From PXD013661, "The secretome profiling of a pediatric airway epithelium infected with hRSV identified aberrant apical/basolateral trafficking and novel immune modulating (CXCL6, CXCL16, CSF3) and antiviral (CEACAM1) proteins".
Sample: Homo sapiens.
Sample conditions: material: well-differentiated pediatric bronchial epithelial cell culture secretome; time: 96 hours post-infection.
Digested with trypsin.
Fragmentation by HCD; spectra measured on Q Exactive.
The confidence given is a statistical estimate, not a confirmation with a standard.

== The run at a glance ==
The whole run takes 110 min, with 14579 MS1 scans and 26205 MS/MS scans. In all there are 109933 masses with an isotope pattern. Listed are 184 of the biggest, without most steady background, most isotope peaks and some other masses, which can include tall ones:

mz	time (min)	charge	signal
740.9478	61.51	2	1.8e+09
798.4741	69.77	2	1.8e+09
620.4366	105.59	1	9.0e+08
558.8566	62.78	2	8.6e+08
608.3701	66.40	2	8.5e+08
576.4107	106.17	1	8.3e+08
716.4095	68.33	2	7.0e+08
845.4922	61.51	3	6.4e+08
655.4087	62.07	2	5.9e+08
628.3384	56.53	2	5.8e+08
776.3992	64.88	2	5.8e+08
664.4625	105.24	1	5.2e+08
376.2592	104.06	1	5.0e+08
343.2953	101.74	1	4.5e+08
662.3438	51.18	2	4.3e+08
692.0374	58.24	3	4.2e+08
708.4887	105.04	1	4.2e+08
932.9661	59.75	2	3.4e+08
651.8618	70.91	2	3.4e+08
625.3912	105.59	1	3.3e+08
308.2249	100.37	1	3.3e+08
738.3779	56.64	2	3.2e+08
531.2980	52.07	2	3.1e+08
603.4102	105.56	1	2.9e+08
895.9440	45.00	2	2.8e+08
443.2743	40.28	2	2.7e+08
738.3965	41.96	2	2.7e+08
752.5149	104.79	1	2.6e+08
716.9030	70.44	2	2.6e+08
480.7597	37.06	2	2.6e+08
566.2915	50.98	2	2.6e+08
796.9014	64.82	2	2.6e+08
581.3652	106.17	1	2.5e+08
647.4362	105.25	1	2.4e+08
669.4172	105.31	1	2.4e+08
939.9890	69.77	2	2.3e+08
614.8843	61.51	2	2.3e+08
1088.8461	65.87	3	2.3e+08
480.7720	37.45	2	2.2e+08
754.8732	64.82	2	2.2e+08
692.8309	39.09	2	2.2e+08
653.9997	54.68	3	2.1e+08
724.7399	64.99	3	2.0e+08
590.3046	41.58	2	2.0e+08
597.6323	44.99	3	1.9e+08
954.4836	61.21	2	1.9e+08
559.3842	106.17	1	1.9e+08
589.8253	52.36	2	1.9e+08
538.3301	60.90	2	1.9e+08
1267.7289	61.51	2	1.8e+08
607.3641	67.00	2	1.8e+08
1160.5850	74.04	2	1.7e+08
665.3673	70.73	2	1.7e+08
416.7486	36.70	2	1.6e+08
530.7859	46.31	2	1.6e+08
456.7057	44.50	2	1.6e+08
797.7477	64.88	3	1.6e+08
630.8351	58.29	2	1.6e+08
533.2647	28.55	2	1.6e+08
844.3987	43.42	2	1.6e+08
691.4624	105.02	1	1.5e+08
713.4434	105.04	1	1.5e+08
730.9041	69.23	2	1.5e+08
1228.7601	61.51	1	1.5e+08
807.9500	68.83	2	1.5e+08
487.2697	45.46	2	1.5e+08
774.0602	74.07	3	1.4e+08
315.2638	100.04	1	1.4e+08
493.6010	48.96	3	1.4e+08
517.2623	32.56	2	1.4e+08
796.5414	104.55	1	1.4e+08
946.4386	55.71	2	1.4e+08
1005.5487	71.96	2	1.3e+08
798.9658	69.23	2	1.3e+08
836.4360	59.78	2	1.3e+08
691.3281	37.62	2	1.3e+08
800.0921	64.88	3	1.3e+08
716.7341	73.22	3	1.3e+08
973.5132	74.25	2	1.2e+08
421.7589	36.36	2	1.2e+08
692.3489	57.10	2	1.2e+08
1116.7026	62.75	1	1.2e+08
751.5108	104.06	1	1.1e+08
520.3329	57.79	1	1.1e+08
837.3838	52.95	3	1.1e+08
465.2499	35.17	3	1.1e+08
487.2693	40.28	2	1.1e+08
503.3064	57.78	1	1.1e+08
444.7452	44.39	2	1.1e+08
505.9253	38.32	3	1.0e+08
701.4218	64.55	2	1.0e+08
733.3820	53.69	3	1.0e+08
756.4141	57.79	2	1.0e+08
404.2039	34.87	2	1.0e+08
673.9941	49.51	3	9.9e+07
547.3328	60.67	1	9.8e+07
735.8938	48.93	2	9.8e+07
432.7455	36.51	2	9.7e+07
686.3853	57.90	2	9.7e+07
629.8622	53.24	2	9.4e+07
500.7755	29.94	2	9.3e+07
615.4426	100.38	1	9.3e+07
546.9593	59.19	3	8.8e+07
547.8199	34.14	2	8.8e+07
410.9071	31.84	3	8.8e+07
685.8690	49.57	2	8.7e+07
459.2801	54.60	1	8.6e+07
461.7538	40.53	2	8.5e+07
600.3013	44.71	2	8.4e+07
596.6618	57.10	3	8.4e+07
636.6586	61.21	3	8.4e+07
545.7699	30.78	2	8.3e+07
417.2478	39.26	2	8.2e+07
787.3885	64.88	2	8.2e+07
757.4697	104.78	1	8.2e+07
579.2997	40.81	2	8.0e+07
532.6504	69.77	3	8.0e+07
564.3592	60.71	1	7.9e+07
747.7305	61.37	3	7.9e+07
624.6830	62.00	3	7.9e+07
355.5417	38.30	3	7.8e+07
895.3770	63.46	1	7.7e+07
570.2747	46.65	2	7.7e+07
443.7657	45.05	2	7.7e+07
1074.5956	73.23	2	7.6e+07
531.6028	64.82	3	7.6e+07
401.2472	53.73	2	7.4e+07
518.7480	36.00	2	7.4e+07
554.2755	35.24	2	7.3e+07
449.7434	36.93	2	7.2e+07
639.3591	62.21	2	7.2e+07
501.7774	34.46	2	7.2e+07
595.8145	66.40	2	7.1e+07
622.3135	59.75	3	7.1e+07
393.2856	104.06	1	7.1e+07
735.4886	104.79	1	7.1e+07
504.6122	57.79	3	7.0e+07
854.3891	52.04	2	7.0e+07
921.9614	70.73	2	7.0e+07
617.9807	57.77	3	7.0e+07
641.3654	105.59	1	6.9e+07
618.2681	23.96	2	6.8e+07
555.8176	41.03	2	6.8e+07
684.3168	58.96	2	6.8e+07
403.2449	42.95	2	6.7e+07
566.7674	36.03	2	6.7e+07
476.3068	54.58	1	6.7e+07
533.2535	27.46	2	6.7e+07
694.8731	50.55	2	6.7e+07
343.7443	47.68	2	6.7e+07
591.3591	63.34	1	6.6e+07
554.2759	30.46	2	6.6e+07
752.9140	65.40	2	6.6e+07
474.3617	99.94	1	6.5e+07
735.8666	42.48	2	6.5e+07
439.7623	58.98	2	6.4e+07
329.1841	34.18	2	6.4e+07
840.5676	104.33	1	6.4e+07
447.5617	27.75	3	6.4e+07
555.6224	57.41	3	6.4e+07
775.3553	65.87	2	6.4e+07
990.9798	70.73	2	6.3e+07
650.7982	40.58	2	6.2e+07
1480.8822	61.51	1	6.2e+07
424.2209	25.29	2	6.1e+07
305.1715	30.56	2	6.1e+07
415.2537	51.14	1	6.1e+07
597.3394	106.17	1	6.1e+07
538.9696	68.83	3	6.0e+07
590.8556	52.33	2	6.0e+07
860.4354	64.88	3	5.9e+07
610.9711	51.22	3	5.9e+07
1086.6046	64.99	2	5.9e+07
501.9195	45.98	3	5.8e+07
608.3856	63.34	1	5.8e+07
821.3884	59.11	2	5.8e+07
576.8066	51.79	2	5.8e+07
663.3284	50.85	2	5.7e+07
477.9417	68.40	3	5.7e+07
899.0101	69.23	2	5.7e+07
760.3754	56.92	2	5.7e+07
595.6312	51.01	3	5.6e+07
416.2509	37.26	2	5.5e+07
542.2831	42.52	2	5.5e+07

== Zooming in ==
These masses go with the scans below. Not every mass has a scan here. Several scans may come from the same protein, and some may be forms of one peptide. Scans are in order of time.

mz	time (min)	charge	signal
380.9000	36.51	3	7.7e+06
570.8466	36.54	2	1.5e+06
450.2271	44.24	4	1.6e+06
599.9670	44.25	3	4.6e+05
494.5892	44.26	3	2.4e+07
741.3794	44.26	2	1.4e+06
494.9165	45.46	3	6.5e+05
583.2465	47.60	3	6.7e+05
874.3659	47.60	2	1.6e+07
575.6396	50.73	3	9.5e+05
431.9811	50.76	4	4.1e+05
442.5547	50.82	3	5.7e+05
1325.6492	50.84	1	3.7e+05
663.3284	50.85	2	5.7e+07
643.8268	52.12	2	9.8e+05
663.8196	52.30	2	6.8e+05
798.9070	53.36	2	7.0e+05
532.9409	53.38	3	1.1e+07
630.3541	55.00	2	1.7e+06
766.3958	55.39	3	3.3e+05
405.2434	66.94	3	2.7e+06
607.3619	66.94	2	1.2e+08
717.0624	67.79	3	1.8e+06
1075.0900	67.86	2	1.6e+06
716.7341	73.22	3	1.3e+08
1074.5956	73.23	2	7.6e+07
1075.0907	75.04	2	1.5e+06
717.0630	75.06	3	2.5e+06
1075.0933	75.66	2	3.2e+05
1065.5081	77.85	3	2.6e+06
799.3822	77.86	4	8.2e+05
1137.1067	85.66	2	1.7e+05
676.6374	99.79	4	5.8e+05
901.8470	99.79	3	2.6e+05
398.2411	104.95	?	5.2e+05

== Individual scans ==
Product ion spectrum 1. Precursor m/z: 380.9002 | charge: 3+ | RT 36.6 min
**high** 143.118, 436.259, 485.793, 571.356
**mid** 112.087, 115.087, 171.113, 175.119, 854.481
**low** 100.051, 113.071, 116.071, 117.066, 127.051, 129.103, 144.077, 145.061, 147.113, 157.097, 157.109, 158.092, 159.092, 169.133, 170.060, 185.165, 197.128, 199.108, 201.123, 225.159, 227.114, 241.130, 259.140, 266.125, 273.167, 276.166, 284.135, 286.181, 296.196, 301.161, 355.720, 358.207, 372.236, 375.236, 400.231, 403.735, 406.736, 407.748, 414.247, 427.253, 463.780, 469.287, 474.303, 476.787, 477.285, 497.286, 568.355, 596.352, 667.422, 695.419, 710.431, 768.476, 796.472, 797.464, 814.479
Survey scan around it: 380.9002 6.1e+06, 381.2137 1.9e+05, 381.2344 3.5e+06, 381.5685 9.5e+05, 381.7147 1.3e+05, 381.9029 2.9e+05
Annotated peaks:
ion	m/z
y1	175.119
y2	276.166
y3	375.236
y4	474.303
y5	571.356
y5++	286.181
y7++	407.748
y8++	436.259
y9++	485.793
b2	171.113
y1-H2O	157.109
y1-NH3	158.092
y2-NH3	259.140
y3-NH3	358.207
y6-NH3	710.431
y6-NH3++	355.720
y7-H2O	796.472
y7-NH3	797.464
y8-NH3	854.481
y8-H2O++	427.253
y9-H2O++	476.787
a2	143.118
int. GS-CO	117.066
int. GS-H2O	127.051
int. VG-CO	129.103
int. GS	145.061
int. VG	157.097
int. PV-CO	169.133
int. PV	197.128
int. VT	201.123
int. PVV	296.196
int. GSR	301.161
int. VGSR	400.231
R-NH3 immonium	112.087
Putative peptide: GLVGSRPVVTR, very high

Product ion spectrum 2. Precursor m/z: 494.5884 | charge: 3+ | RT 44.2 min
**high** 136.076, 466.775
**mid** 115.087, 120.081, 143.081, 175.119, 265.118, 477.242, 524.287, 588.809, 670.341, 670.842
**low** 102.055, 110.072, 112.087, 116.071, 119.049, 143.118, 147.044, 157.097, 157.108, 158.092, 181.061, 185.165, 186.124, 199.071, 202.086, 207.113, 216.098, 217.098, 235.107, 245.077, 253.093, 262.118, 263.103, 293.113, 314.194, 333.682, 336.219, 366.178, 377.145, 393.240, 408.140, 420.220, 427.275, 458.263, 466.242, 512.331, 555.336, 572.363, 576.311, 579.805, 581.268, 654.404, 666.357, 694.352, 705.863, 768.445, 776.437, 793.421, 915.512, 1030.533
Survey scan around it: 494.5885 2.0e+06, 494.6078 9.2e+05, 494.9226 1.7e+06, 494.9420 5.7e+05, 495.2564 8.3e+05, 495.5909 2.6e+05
Annotated peaks:
ion	m/z
y1	175.119
y4	572.363
y5++	336.219
y6++	393.240
y7++	466.775
y8++	524.287
y9++	588.809
y10++	670.341
y11++	705.863
b2	143.081
y1-H2O	157.108
y1-NH3	158.092
y2-NH3	314.194
y3-NH3	427.275
y4-NH3	555.336
y5-NH3	654.404
y6-NH3	768.445
y7-NH3	915.512
y7-NH3++	458.263
y8-NH3	1030.533
y9-H2O++	579.805
a2	115.087
int. AY-CO	207.113
int. AY	235.107
int. ED	245.077
int. FN	262.118
int. DF	263.103
int. YE-CO	265.118
int. YE	293.113
int. DFN	377.145
int. YED	408.140
E immonium	102.055
R-NH3 immonium	112.087
F immonium	120.081
Y immonium	136.076
y10++ isotope	670.842
Putative peptide: AAYEDFNVQLRR, very high
Further peaks fit a co-eluting peptide: SQIHDIVLVGGSTR [z=3] - b2 216.098, y4 420.220, b4 466.242, y5 477.242, y6 576.311, b5 581.268, b6 694.352, b7 793.421

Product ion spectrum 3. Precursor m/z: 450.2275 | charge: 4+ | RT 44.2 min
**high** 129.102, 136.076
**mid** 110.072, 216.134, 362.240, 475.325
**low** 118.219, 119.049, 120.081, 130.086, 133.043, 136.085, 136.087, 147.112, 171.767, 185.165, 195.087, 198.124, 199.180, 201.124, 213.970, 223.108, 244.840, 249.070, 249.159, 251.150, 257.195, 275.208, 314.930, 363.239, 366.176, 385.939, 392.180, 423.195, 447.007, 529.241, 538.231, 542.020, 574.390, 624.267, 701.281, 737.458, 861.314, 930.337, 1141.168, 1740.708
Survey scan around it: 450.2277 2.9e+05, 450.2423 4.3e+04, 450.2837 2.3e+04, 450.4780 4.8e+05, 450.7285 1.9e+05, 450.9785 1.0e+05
Annotated peaks:
ion	m/z
y1	147.112
y2	275.208
y3	362.240
y4	475.325
y5	574.390
y6	737.458
b3	392.180
y1-H2O	129.102
y1-NH3	130.086
y2-H2O	257.195
a2	249.159
int. HG	195.087
int. SK-H2O	198.124
int. LS	201.124
int. SK	216.134
int. LH	251.150
int. DLH	366.176
int. DLHG	423.195
int. YDLH	529.241
H immonium	110.072
C(cam) immonium	133.043
Y immonium	136.076
Putative peptide: LYDLHGDC[Carbamidomethyl]SYVLSKK, very high

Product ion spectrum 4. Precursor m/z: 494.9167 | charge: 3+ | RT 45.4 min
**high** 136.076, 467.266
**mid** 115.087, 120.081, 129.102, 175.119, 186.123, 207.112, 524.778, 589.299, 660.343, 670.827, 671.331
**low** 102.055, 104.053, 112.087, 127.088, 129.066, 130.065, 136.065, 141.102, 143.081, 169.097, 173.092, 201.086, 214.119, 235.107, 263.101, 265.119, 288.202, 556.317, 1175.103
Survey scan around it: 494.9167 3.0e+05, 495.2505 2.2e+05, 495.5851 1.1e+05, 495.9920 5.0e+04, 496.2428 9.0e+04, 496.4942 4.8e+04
Relative to scan 2, the neutral mass is about 0.98 Da heavier. The peaks in common include scan 2's b2 and y1. Shifted by that mass, divided by the ion's charge: that scan's y7++ to 467.266, y8++ to 524.778, y9++ to 589.299, y10++ to 670.827.
Annotated peaks:
ion	m/z
y1	175.119
y7++	467.266
y8++	524.778
y9++	589.299
y10++	670.827
b2	143.081
y4-NH3	556.317
a2	115.087
int. NV-CO	186.123
int. AY-CO	207.112
int. NV	214.119
int. AY	235.107
int. DF	263.101
E immonium	102.055
R-NH3 immonium	112.087
F immonium	120.081
Y immonium	136.076
y10++ isotope	671.331
Putative peptide: AAYEDFNVQ[Deamidated]LRR, moderate; AAYEDFN[Deamidated]VQLRR, very low

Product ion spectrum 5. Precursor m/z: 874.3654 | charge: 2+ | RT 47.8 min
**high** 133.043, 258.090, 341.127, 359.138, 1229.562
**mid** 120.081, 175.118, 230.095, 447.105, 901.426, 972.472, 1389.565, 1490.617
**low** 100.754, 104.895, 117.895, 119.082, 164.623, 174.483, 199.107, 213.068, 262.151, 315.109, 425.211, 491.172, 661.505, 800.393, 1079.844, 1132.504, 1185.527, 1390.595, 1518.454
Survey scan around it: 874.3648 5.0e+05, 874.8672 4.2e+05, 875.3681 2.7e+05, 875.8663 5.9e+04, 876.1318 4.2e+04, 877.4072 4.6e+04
Annotated peaks:
ion	m/z
y1	175.118
y2	262.151
y3	425.211
y6	800.393
y7	901.426
y8	972.472
y9	1132.504
y10	1229.562
y11	1389.565
y12	1490.617
b2	258.090
b3	359.138
b3-H2O	341.127
a1	133.043
a2	230.095
int. PT	199.107
F immonium	120.081
Putative peptide: C[Carbamidomethyl]PTC[Carbamidomethyl]PC[Carbamidomethyl]ATFVEYSR, very high

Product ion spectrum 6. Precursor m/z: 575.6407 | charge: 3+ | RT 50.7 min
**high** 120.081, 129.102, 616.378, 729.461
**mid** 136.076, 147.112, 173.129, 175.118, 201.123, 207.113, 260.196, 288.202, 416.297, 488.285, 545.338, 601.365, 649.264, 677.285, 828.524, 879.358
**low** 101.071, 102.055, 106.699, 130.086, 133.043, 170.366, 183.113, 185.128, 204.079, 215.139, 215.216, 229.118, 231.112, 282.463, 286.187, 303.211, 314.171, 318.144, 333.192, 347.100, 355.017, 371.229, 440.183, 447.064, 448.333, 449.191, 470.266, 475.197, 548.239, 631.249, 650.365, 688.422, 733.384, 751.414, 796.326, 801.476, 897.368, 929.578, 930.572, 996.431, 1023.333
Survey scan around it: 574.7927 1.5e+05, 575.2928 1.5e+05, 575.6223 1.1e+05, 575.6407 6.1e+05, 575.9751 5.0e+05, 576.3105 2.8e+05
Annotated peaks:
ion	m/z
y1	147.112
y2	303.211
y3	416.297
y4	545.338
y5	616.378
y6	729.461
y7	828.524
y8	929.578
b4	475.197
b6	649.264
b7	796.326
b8	897.368
b8++	449.191
b9	996.431
y1-H2O	129.102
y1-NH3	130.086
y2-NH3	286.187
b6-H2O	631.249
b8-H2O	879.358
b8-H2O++	440.183
int. TV-CO	173.129
int. TV-H2O	183.113
int. LA	185.128
int. TV	201.123
int. LAE	314.171
int. C[Carbamidomethyl]AD	347.100
E immonium	102.055
F immonium	120.081
C(cam) immonium	133.043
Putative peptide: KC[Carbamidomethyl]ADSSFTVLAELRK, very high

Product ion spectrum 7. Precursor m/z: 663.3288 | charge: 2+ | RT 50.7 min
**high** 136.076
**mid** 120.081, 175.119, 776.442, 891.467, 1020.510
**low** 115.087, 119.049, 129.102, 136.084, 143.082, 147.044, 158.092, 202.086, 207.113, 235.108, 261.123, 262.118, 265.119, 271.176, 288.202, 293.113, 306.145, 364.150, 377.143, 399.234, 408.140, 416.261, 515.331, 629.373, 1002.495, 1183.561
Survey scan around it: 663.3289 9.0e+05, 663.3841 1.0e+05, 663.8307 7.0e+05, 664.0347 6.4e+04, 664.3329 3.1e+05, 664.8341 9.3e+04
Against scan 2, this peptide measures about 156.10 Da lighter. Recurring here: scan 2's b2 and y1. Shifted by that mass: scan 2's y4 to 416.261 (y3 here).
Annotated peaks:
ion	m/z
y1	175.119
y2	288.202
y3	416.261
y4	515.331
y5	629.373
y6	776.442
y7	891.467
y8	1020.510
b2	143.082
b3	306.145
y1-NH3	158.092
y2-NH3	271.176
y3-NH3	399.234
y8-H2O	1002.495
a2	115.087
int. AY-CO	207.113
int. AY	235.108
int. FN	262.118
int. YE-CO	265.119
int. YE	293.113
int. AYE	364.150
int. DFN	377.143
int. YED	408.140
F immonium	120.081
Y immonium	136.076
Putative peptide: AAYEDFNVQLR, very high

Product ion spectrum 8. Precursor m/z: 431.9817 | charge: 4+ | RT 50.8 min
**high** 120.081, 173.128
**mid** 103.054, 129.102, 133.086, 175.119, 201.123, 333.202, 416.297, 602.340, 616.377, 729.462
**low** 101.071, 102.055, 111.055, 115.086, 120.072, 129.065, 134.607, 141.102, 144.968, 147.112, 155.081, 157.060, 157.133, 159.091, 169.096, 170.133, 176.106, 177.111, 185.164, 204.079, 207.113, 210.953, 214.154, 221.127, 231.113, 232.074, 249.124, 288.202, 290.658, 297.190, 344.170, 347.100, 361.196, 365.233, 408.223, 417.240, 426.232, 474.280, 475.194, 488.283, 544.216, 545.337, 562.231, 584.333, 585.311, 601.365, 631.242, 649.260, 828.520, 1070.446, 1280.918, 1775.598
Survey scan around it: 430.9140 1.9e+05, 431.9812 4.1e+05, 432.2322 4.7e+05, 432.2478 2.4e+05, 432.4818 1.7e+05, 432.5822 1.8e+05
Same neutral mass as scan 6, at another charge and at about the same time. The peaks in common include that scan's b4, b6, y1, y3, y4, y5, y6 and y7.
Annotated peaks:
ion	m/z
y1	147.112
y3	416.297
y4	545.337
y5	616.377
y6	729.462
y6++	365.233
y7	828.520
b4	475.194
b5	562.231
b6	649.260
y1-H2O	129.102
b5-H2O	544.216
b6-H2O	631.242
int. TV-CO	173.128
int. TV	201.123
int. C[Carbamidomethyl]A-CO	204.079
int. FT-CO	221.127
int. FT-H2O	231.113
int. C[Carbamidomethyl]A	232.074
int. FT	249.124
int. C[Carbamidomethyl]AD	347.100
E immonium	102.055
F immonium	120.081
Putative peptide: KC[Carbamidomethyl]ADSSFTVLAELRK, very high

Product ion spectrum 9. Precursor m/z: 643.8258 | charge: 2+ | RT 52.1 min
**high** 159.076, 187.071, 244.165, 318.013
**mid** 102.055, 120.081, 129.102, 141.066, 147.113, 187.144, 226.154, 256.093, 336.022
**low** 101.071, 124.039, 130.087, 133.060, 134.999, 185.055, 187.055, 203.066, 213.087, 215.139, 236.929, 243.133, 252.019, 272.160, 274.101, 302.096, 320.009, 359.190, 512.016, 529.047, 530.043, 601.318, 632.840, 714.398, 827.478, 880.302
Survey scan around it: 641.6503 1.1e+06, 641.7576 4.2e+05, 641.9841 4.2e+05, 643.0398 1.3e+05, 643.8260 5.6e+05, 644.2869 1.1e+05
Annotated peaks:
ion	m/z
y1	147.113
y2	244.165
y3	359.190
y5	601.318
y6	714.398
y7	827.478
b2	187.071
b3	302.096
y1-H2O	129.102
y1-NH3	130.087
y2-H2O	226.154
a2	159.076
a3	274.101
int. DS-H2O	185.055
int. DS	203.066
int. DP	213.087
int. LE-CO	215.139
int. LE	243.133
int. SAL	272.160
E immonium	102.055
Putative peptide: GEDSALLELDPK, very high

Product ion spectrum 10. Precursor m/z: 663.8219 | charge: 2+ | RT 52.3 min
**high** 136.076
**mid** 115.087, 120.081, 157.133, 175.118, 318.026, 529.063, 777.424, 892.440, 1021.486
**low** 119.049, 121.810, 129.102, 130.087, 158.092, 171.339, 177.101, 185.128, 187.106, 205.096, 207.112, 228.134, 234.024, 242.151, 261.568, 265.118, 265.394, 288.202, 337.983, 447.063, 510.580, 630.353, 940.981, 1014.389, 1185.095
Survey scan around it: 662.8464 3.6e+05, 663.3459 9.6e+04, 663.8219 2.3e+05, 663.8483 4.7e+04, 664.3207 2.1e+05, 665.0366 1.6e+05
Compared with scan 7, the neutral mass is about 0.99 Da heavier. Recurring here: that scan's y1 and y2. Shifted by that mass: that scan's y5 to 630.353, y6 to 777.424, y7 to 892.440, y8 to 1021.486.
Annotated peaks:
ion	m/z
y1	175.118
y2	288.202
y5	630.353
y6	777.424
y7	892.440
y8	1021.486
y1-NH3	158.092
a2	115.087
int. VQ	228.134
int. QL	242.151
F immonium	120.081
Y immonium	136.076
Putative peptide: AAYEDFN[Deamidated]VQLR, low; AAYEDFNVQ[Deamidated]LR, low

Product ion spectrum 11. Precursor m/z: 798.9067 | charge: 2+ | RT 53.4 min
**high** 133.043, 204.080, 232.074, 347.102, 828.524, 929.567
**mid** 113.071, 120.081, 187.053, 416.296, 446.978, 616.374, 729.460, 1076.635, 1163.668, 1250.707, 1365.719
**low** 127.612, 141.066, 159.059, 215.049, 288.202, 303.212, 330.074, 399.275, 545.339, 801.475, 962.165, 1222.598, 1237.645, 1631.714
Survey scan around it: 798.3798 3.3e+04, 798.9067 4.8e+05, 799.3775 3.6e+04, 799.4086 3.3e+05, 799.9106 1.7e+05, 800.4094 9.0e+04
Against scan 8, this peptide measures about 128.10 Da lighter. Recurring here: that scan's y3, y4, y5, y6 and y7. Moved by the same mass: scan 8's b4 to 347.102 (b3 here).
Annotated peaks:
ion	m/z
y2	303.212
y3	416.296
y4	545.339
y5	616.374
y6	729.460
y7	828.524
y8	929.567
y9	1076.635
y10	1163.668
y11	1250.707
y12	1365.719
b2	232.074
b3	347.102
y3-NH3	399.275
a1	133.043
a2	204.080
F immonium	120.081
Putative peptide: C[Carbamidomethyl]ADSSFTVLAELRK, very high

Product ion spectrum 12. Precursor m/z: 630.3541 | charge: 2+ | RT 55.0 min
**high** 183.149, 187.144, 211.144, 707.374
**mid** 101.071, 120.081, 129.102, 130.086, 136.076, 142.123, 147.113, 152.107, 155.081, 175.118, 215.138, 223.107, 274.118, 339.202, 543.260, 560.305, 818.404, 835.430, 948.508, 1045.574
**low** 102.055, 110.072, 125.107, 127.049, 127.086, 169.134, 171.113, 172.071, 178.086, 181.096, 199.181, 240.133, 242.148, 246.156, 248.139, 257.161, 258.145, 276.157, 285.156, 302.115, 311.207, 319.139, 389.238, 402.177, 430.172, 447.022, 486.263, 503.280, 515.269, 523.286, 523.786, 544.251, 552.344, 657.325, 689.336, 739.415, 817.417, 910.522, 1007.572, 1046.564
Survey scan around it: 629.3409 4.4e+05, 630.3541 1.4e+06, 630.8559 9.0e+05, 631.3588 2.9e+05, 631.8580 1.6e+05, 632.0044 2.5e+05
Annotated peaks:
ion	m/z
y1	147.113
y2	276.157
y3	389.238
y4	503.280
y5	560.305
y6	707.374
y7	835.430
y8	948.508
y9	1045.574
y9++	523.286
b2	215.138
y1-H2O	129.102
y1-NH3	130.086
y2-H2O	258.145
y4-NH3	486.263
y7-NH3	818.404
b7-H2O	739.415
a2	187.144
int. GNL	285.156
int. FGN	319.139
int. PLQ	339.202
Q immonium	101.071
F immonium	120.081
y9++ isotope	523.786
Putative peptide: LTPLQFGNLQ[Deamidated]K, high

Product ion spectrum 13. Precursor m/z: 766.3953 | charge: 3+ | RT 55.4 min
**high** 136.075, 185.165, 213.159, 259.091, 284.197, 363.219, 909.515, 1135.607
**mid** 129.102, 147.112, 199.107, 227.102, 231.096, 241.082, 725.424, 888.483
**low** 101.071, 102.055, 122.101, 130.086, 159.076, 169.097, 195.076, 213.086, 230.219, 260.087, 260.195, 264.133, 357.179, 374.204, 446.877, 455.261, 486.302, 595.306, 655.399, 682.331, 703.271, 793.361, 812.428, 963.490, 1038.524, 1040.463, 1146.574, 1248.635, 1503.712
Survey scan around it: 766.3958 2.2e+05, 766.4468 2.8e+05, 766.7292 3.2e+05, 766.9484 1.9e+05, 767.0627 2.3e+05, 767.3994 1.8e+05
Annotated peaks:
ion	m/z
y1	147.112
y2	260.195
y5	595.306
y6	682.331
y17++	963.490
b2	259.091
b10	1146.574
y1-H2O	129.102
y1-NH3	130.086
y7-NH3	793.361
b2-H2O	241.082
a1	102.055
a2	231.096
int. SGD	260.087
int. GLL	284.197
int. LPY	374.204
Q immonium	101.071
Y immonium	136.075
Putative peptide: EELPYSRTGLLVEQSGDYIK, high

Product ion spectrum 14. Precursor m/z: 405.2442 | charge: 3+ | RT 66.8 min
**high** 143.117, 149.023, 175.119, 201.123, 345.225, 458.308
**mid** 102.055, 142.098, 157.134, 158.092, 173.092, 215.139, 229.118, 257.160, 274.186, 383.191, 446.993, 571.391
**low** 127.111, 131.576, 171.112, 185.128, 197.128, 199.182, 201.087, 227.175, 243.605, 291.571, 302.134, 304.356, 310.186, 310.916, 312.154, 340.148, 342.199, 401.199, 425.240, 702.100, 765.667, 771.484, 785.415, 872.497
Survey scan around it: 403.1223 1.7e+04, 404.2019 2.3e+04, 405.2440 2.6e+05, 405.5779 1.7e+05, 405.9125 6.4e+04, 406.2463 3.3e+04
Annotated peaks:
ion	m/z
y1	175.119
y2	274.186
y3	345.225
y4	458.308
y5	571.391
b2	229.118
b3	342.199
y1-NH3	158.092
y2-NH3	257.160
b4-H2O	425.240
a2	201.123
int. AV-CO	143.117
int. LA-CO	157.134
int. AV	171.112
int. TA	173.092
int. LA	185.128
int. IT-H2O	197.128
int. IL-CO	199.182
int. AE	201.087
int. IT	215.139
int. IL	227.175
int. TAE	302.134
E immonium	102.055
Putative peptide: LDITAEILAVR, very high

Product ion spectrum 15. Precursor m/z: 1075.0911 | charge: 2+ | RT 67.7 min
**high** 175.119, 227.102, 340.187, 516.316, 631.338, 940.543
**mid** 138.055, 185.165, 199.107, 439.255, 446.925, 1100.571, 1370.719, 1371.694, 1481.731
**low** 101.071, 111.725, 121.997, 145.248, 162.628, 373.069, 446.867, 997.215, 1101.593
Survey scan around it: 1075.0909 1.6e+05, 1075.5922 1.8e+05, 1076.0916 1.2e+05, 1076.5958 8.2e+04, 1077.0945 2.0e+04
Annotated peaks:
ion	m/z
y1	175.119
y4	516.316
y5	631.338
y8	940.543
y9	1100.571
y12	1370.719
b4	439.255
y13-NH3	1481.731
a2	185.165
int. PE-CO	199.107
int. PE	227.102
int. LPE	340.187
Q immonium	101.071
Putative peptide: VLPELVQGNVC[Carbamidomethyl]PLVN[Deamidated]EVLR, high

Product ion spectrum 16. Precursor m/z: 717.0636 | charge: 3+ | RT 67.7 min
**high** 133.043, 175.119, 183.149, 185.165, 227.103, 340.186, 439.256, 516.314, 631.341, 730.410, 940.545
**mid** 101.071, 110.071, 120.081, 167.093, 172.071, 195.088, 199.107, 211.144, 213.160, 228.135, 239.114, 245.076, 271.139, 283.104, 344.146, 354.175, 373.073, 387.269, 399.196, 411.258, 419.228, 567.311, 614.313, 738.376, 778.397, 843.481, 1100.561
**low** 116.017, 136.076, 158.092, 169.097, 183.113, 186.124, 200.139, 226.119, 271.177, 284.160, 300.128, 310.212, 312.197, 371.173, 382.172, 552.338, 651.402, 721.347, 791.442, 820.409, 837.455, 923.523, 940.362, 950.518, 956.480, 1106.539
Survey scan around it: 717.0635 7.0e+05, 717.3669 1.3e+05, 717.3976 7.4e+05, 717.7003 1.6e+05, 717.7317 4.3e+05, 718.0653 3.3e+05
The same neutral mass as scan 15, at another charge and at about the same time. Recurring here: that scan's b4, y1, y4, y5 and y8.
Annotated peaks:
ion	m/z
y1	175.119
y3	387.269
y4	516.314
y5	631.341
y6	730.410
y8	940.545
b2	213.160
b3	310.212
b4	439.256
b5	552.338
b6	651.402
b9	950.518
y1-NH3	158.092
y2-NH3	271.177
y5-NH3	614.313
y8-NH3	923.523
a2	185.165
a4	411.258
int. GN	172.071
int. LP-CO	183.149
int. PE-CO	199.107
int. VQ-CO	200.139
int. LP	211.144
int. PE	227.103
int. VQ	228.135
int. N[Deamidated]E	245.076
int. GNV	271.139
int. QGN	300.128
int. LPE	340.186
int. VN[Deamidated]E	344.146
int. C[Carbamidomethyl]PL	371.173
int. VQGN	399.196
int. PELVQ	567.311
Q immonium	101.071
C(cam) immonium	133.043
Putative peptide: VLPELVQGNVC[Carbamidomethyl]PLVN[Deamidated]EVLR, very high

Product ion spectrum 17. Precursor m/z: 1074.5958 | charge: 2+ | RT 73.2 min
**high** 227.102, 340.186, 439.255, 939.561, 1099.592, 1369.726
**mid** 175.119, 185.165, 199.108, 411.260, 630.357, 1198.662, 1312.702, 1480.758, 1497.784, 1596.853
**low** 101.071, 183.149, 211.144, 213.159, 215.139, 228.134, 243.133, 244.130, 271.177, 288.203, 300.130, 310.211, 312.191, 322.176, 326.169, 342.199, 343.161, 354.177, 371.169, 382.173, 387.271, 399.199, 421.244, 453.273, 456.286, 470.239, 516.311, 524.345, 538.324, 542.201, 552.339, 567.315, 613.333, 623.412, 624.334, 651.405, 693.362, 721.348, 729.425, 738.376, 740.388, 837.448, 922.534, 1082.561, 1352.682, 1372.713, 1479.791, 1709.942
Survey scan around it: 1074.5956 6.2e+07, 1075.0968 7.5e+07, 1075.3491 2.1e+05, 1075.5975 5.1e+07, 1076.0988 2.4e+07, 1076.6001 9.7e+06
Against scan 15, the neutral mass is about 0.99 Da lighter. Shared peaks include scan 15's b4, y1 and y4. Shifted by that mass: that scan's y5 to 630.357, y8 to 939.561, y9 to 1099.592, y12 to 1369.726.
Annotated peaks:
ion	m/z
y1	175.119
y2	288.203
y3	387.271
y4	516.311
y5	630.357
y6	729.425
y8	939.561
y9	1099.592
y10	1198.662
y11	1312.702
y12	1369.726
y13	1497.784
y14	1596.853
y15	1709.942
b2	213.159
b3	310.211
b4	439.255
b5	552.339
b6	651.405
y2-NH3	271.177
y5-NH3	613.333
y8-NH3	922.534
y9-NH3	1082.561
y13-NH3	1480.758
y13-H2O++	740.388
b4-H2O	421.244
a2	185.165
a4	411.260
a5	524.345
a6	623.412
int. LP-CO	183.149
int. PE-CO	199.108
int. LP	211.144
int. EL-CO	215.139
int. PE	227.102
int. VQ	228.134
int. EL	243.133
int. QGN	300.130
int. LPE-H2O	322.176
int. LPE	340.186
int. ELV	342.199
int. VNE	343.161
int. VQGN	399.199
int. LPEL	453.273
int. PELVQ	567.315
int. PELVQG	624.334
Q immonium	101.071
Putative peptide: VLPELVQGNVC[Carbamidomethyl]PLVNEVLR, very high

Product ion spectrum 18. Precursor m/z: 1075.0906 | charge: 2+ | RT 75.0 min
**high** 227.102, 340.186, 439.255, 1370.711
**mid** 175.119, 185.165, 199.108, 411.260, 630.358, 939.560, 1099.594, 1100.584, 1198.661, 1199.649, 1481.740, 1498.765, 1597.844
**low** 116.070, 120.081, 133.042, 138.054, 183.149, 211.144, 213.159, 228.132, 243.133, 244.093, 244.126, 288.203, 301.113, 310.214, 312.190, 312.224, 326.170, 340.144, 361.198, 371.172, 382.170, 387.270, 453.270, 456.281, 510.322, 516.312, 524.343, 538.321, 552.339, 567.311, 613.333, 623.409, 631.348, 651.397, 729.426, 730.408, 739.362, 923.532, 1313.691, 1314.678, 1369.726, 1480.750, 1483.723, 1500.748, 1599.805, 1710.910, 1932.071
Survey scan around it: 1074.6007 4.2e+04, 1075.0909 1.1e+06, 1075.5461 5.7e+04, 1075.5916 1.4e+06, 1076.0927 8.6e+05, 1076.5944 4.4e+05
The same precursor as scan 15, but 7 min later. A modification may sit on another residue here, which would move the fragments between the two sites. Recurring here: that scan's b4, y1, y4 and y12.
Annotated peaks:
ion	m/z
y1	175.119
y2	288.203
y3	387.270
y4	516.312
y5	630.358
y6	729.426
y8	939.560
y9	1099.594
y10	1198.661
y11	1313.691
y12	1370.711
y13	1498.765
y14	1597.844
y15	1710.910
b2	213.159
b3	310.214
b4	439.255
b5	552.339
y5-NH3	613.333
y13-H2O	1480.750
y13-NH3	1481.740
a2	185.165
a4	411.260
a5	524.343
int. LP-CO	183.149
int. PE-CO	199.108
int. LP	211.144
int. PE	227.102
int. EL	243.133
int. NE	244.093
int. QGN[Deamidated]	301.113
int. LPE	340.186
int. C[Carbamidomethyl]PL	371.172
int. LPEL	453.270
int. PELVQ	567.311
C(cam) immonium	133.042
Putative peptide: VLPELVQGN[Deamidated]VC[Carbamidomethyl]PLVNEVLR, very high

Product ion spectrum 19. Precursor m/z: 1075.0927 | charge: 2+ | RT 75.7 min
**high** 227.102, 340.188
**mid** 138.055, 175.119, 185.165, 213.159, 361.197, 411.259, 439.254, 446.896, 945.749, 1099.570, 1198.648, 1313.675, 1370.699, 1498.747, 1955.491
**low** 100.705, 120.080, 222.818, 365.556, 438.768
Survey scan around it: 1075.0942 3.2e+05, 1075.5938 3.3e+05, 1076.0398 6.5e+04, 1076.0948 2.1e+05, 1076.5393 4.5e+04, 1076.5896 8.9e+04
The same neutral mass as scan 16, at another charge, but 8 min later. A modification may sit on another residue here, which would move the fragments between the two sites. Recurring here: scan 16's b2, b4 and y1.
Annotated peaks:
ion	m/z
y1	175.119
y9	1099.570
y10	1198.648
y11	1313.675
y12	1370.699
y13	1498.747
b2	213.159
b4	439.254
a2	185.165
a4	411.259
Putative peptide: VLPELVQGN[Deamidated]VC[Carbamidomethyl]PLVNEVLR, high

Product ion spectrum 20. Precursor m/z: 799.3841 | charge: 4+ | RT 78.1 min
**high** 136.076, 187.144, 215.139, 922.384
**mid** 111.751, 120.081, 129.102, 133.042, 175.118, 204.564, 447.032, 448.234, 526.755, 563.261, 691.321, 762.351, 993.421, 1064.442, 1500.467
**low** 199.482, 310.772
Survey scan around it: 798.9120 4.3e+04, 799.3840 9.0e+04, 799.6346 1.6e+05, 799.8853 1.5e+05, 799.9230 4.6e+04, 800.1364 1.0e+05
Annotated peaks:
ion	m/z
y1	175.118
y3	448.234
y4	563.261
y5	691.321
y6	762.351
y7	922.384
y8	993.421
y9	1064.442
b2	215.139
a2	187.144
F immonium	120.081
C(cam) immonium	133.042
Y immonium	136.076
Putative peptide: TLLGPAFAEC[Carbamidomethyl]HALVDSTAYLAAC[Carbamidomethyl]AQDLC[Carbamidomethyl]R, high

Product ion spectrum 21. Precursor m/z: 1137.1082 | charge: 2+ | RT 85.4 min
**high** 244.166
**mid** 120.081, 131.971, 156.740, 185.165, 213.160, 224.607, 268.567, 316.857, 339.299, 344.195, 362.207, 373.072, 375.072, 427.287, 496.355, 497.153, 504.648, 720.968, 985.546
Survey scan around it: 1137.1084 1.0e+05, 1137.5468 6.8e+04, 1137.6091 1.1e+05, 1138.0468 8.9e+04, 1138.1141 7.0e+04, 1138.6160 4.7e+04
Annotated peaks:
ion	m/z
y2	244.166
y9	985.546
b2	213.160
b4	427.287
a2	185.165
int. LTF-H2O	344.195
int. LTF	362.207
F immonium	120.081
Putative peptide: LVLTFLWNGEDSALLELDPK, low

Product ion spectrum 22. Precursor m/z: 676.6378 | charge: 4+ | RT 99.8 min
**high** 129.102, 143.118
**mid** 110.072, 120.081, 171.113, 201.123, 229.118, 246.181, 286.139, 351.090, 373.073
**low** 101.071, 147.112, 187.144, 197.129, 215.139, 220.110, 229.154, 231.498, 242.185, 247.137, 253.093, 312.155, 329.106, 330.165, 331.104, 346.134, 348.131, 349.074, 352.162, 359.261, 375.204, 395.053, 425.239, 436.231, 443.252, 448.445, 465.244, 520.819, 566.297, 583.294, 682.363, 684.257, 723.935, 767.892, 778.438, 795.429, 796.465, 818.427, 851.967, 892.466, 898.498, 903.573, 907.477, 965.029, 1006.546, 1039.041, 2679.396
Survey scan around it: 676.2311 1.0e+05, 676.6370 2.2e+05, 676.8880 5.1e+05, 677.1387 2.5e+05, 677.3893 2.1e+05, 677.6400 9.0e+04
Annotated peaks:
ion	m/z
y2	246.181
y3	359.261
y8	903.573
y9++	520.819
b2	171.113
b3	286.139
b8++	425.239
y2-NH3	229.154
b16-NH3++	892.466
a2	143.118
int. IT-CO	187.144
int. IT-H2O	197.129
int. LD-CO	201.123
int. IT	215.139
int. LD	229.118
int. IK	242.185
int. HD	253.093
int. DIT-H2O	312.155
int. DIT	330.165
int. VHD	352.162
int. QFV	375.204
int. HGLQ	436.231
int. LDIT	443.252
int. LVHD	465.244
Q immonium	101.071
H immonium	110.072
F immonium	120.081
Putative peptide: GLDITLVHDIVNM[Oxidation]LIHGLQFVIKV, high

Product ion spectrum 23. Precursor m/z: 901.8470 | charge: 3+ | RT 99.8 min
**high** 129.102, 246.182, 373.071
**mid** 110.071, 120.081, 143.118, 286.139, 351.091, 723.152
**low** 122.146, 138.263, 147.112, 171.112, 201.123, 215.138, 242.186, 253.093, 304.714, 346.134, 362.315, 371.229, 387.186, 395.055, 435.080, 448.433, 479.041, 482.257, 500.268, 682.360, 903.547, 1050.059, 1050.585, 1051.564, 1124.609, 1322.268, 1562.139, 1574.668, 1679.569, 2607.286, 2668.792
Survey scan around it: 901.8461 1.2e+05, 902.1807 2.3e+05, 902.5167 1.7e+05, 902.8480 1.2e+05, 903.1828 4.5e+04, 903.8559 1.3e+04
The same neutral mass as scan 22, at another charge and at about the same time. Recurring here: that scan's b2, b3 and y2.
Annotated peaks:
ion	m/z
y2	246.182
b2	171.112
b3	286.139
b5	500.268
b19++	1050.059
b5-H2O	482.257
a2	143.118
H immonium	110.071
F immonium	120.081
Putative peptide: GLDITLVHDIVNM[Oxidation]LIHGLQFVIKV, low

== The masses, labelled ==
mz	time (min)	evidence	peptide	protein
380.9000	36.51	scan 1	GLVGSRPVVTR	MUC5B
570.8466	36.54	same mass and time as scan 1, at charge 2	GLVGSRPVVTR	MUC5B
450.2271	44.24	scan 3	LYDLHGDC[Carbamidomethyl]SYVLSKK	MUC5B
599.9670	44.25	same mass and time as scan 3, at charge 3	LYDLHGDC[Carbamidomethyl]SYVLSKK	MUC5B
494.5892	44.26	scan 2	AAYEDFNVQLRR	MUC5B
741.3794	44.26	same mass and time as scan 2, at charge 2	AAYEDFNVQLRR	MUC5B
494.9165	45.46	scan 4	AAYEDFNVQ[Deamidated]LRR (uncertain)	MUC5B, if the peptide is right
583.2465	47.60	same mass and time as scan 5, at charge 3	C[Carbamidomethyl]PTC[Carbamidomethyl]PC[Carbamidomethyl]ATFVEYSR	MUC5B
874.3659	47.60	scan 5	C[Carbamidomethyl]PTC[Carbamidomethyl]PC[Carbamidomethyl]ATFVEYSR	MUC5B
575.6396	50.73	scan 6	KC[Carbamidomethyl]ADSSFTVLAELRK	MUC5B
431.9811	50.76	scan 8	KC[Carbamidomethyl]ADSSFTVLAELRK	MUC5B
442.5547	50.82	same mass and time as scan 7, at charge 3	AAYEDFNVQLR	MUC5B
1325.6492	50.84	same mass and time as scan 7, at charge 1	AAYEDFNVQLR	MUC5B
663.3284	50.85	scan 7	AAYEDFNVQLR	MUC5B
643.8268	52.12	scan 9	GEDSALLELDPK	MUC5B
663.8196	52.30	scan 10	AAYEDFN[Deamidated]VQLR (site uncertain)	MUC5B
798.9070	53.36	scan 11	C[Carbamidomethyl]ADSSFTVLAELRK	MUC5B
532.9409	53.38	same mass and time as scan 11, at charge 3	C[Carbamidomethyl]ADSSFTVLAELRK	MUC5B
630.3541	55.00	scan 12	LTPLQFGNLQ[Deamidated]K	MUC5B
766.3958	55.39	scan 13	EELPYSRTGLLVEQSGDYIK	MUC5B
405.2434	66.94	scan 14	LDITAEILAVR	BPIFA1
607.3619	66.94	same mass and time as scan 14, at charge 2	LDITAEILAVR	BPIFA1
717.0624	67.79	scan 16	VLPELVQGNVC[Carbamidomethyl]PLVN[Deamidated]EVLR	BPIFA1
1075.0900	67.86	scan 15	VLPELVQGNVC[Carbamidomethyl]PLVN[Deamidated]EVLR	BPIFA1
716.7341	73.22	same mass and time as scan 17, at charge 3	VLPELVQGNVC[Carbamidomethyl]PLVNEVLR	BPIFA1
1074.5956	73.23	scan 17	VLPELVQGNVC[Carbamidomethyl]PLVNEVLR	BPIFA1
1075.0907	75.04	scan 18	VLPELVQGN[Deamidated]VC[Carbamidomethyl]PLVNEVLR	BPIFA1
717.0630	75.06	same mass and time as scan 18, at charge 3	VLPELVQGN[Deamidated]VC[Carbamidomethyl]PLVNEVLR	BPIFA1
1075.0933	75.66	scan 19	VLPELVQGN[Deamidated]VC[Carbamidomethyl]PLVNEVLR	BPIFA1
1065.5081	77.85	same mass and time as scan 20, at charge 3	TLLGPAFAEC[Carbamidomethyl]HALVDSTAYLAAC[Carbamidomethyl]AQDLC[Carbamidomethyl]R	MUC5B
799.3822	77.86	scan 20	TLLGPAFAEC[Carbamidomethyl]HALVDSTAYLAAC[Carbamidomethyl]AQDLC[Carbamidomethyl]R	MUC5B
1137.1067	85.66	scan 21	LVLTFLWNGEDSALLELDPK (uncertain)	MUC5B, if the peptide is right
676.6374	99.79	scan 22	GLDITLVHDIVNM[Oxidation]LIHGLQFVIKV	BPIFA1
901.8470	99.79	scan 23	GLDITLVHDIVNM[Oxidation]LIHGLQFVIKV (uncertain)	BPIFA1, if the peptide is right
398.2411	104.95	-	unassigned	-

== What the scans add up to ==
- Scans 1, 2, 3, 5, 6, 7, 8, 9, 10, 11, 12, 13 and 20: 11 peptides of Mucin-5B (MUC5B, Q9HC84). These scans cover residues 109-131, 155-174, 187-198, 226-236, 265-307 and 440-468 of its 5762 residues. Scans 4 and 21 may belong here too.
- Scans 14, 15, 16, 17, 18, 19 and 22: 3 peptides of BPI fold-containing family A member 1 (BPIFA1, Q9NP55). These scans cover residues 157-167 and 214-256 of its 256 residues. Scan 23 may belong here too.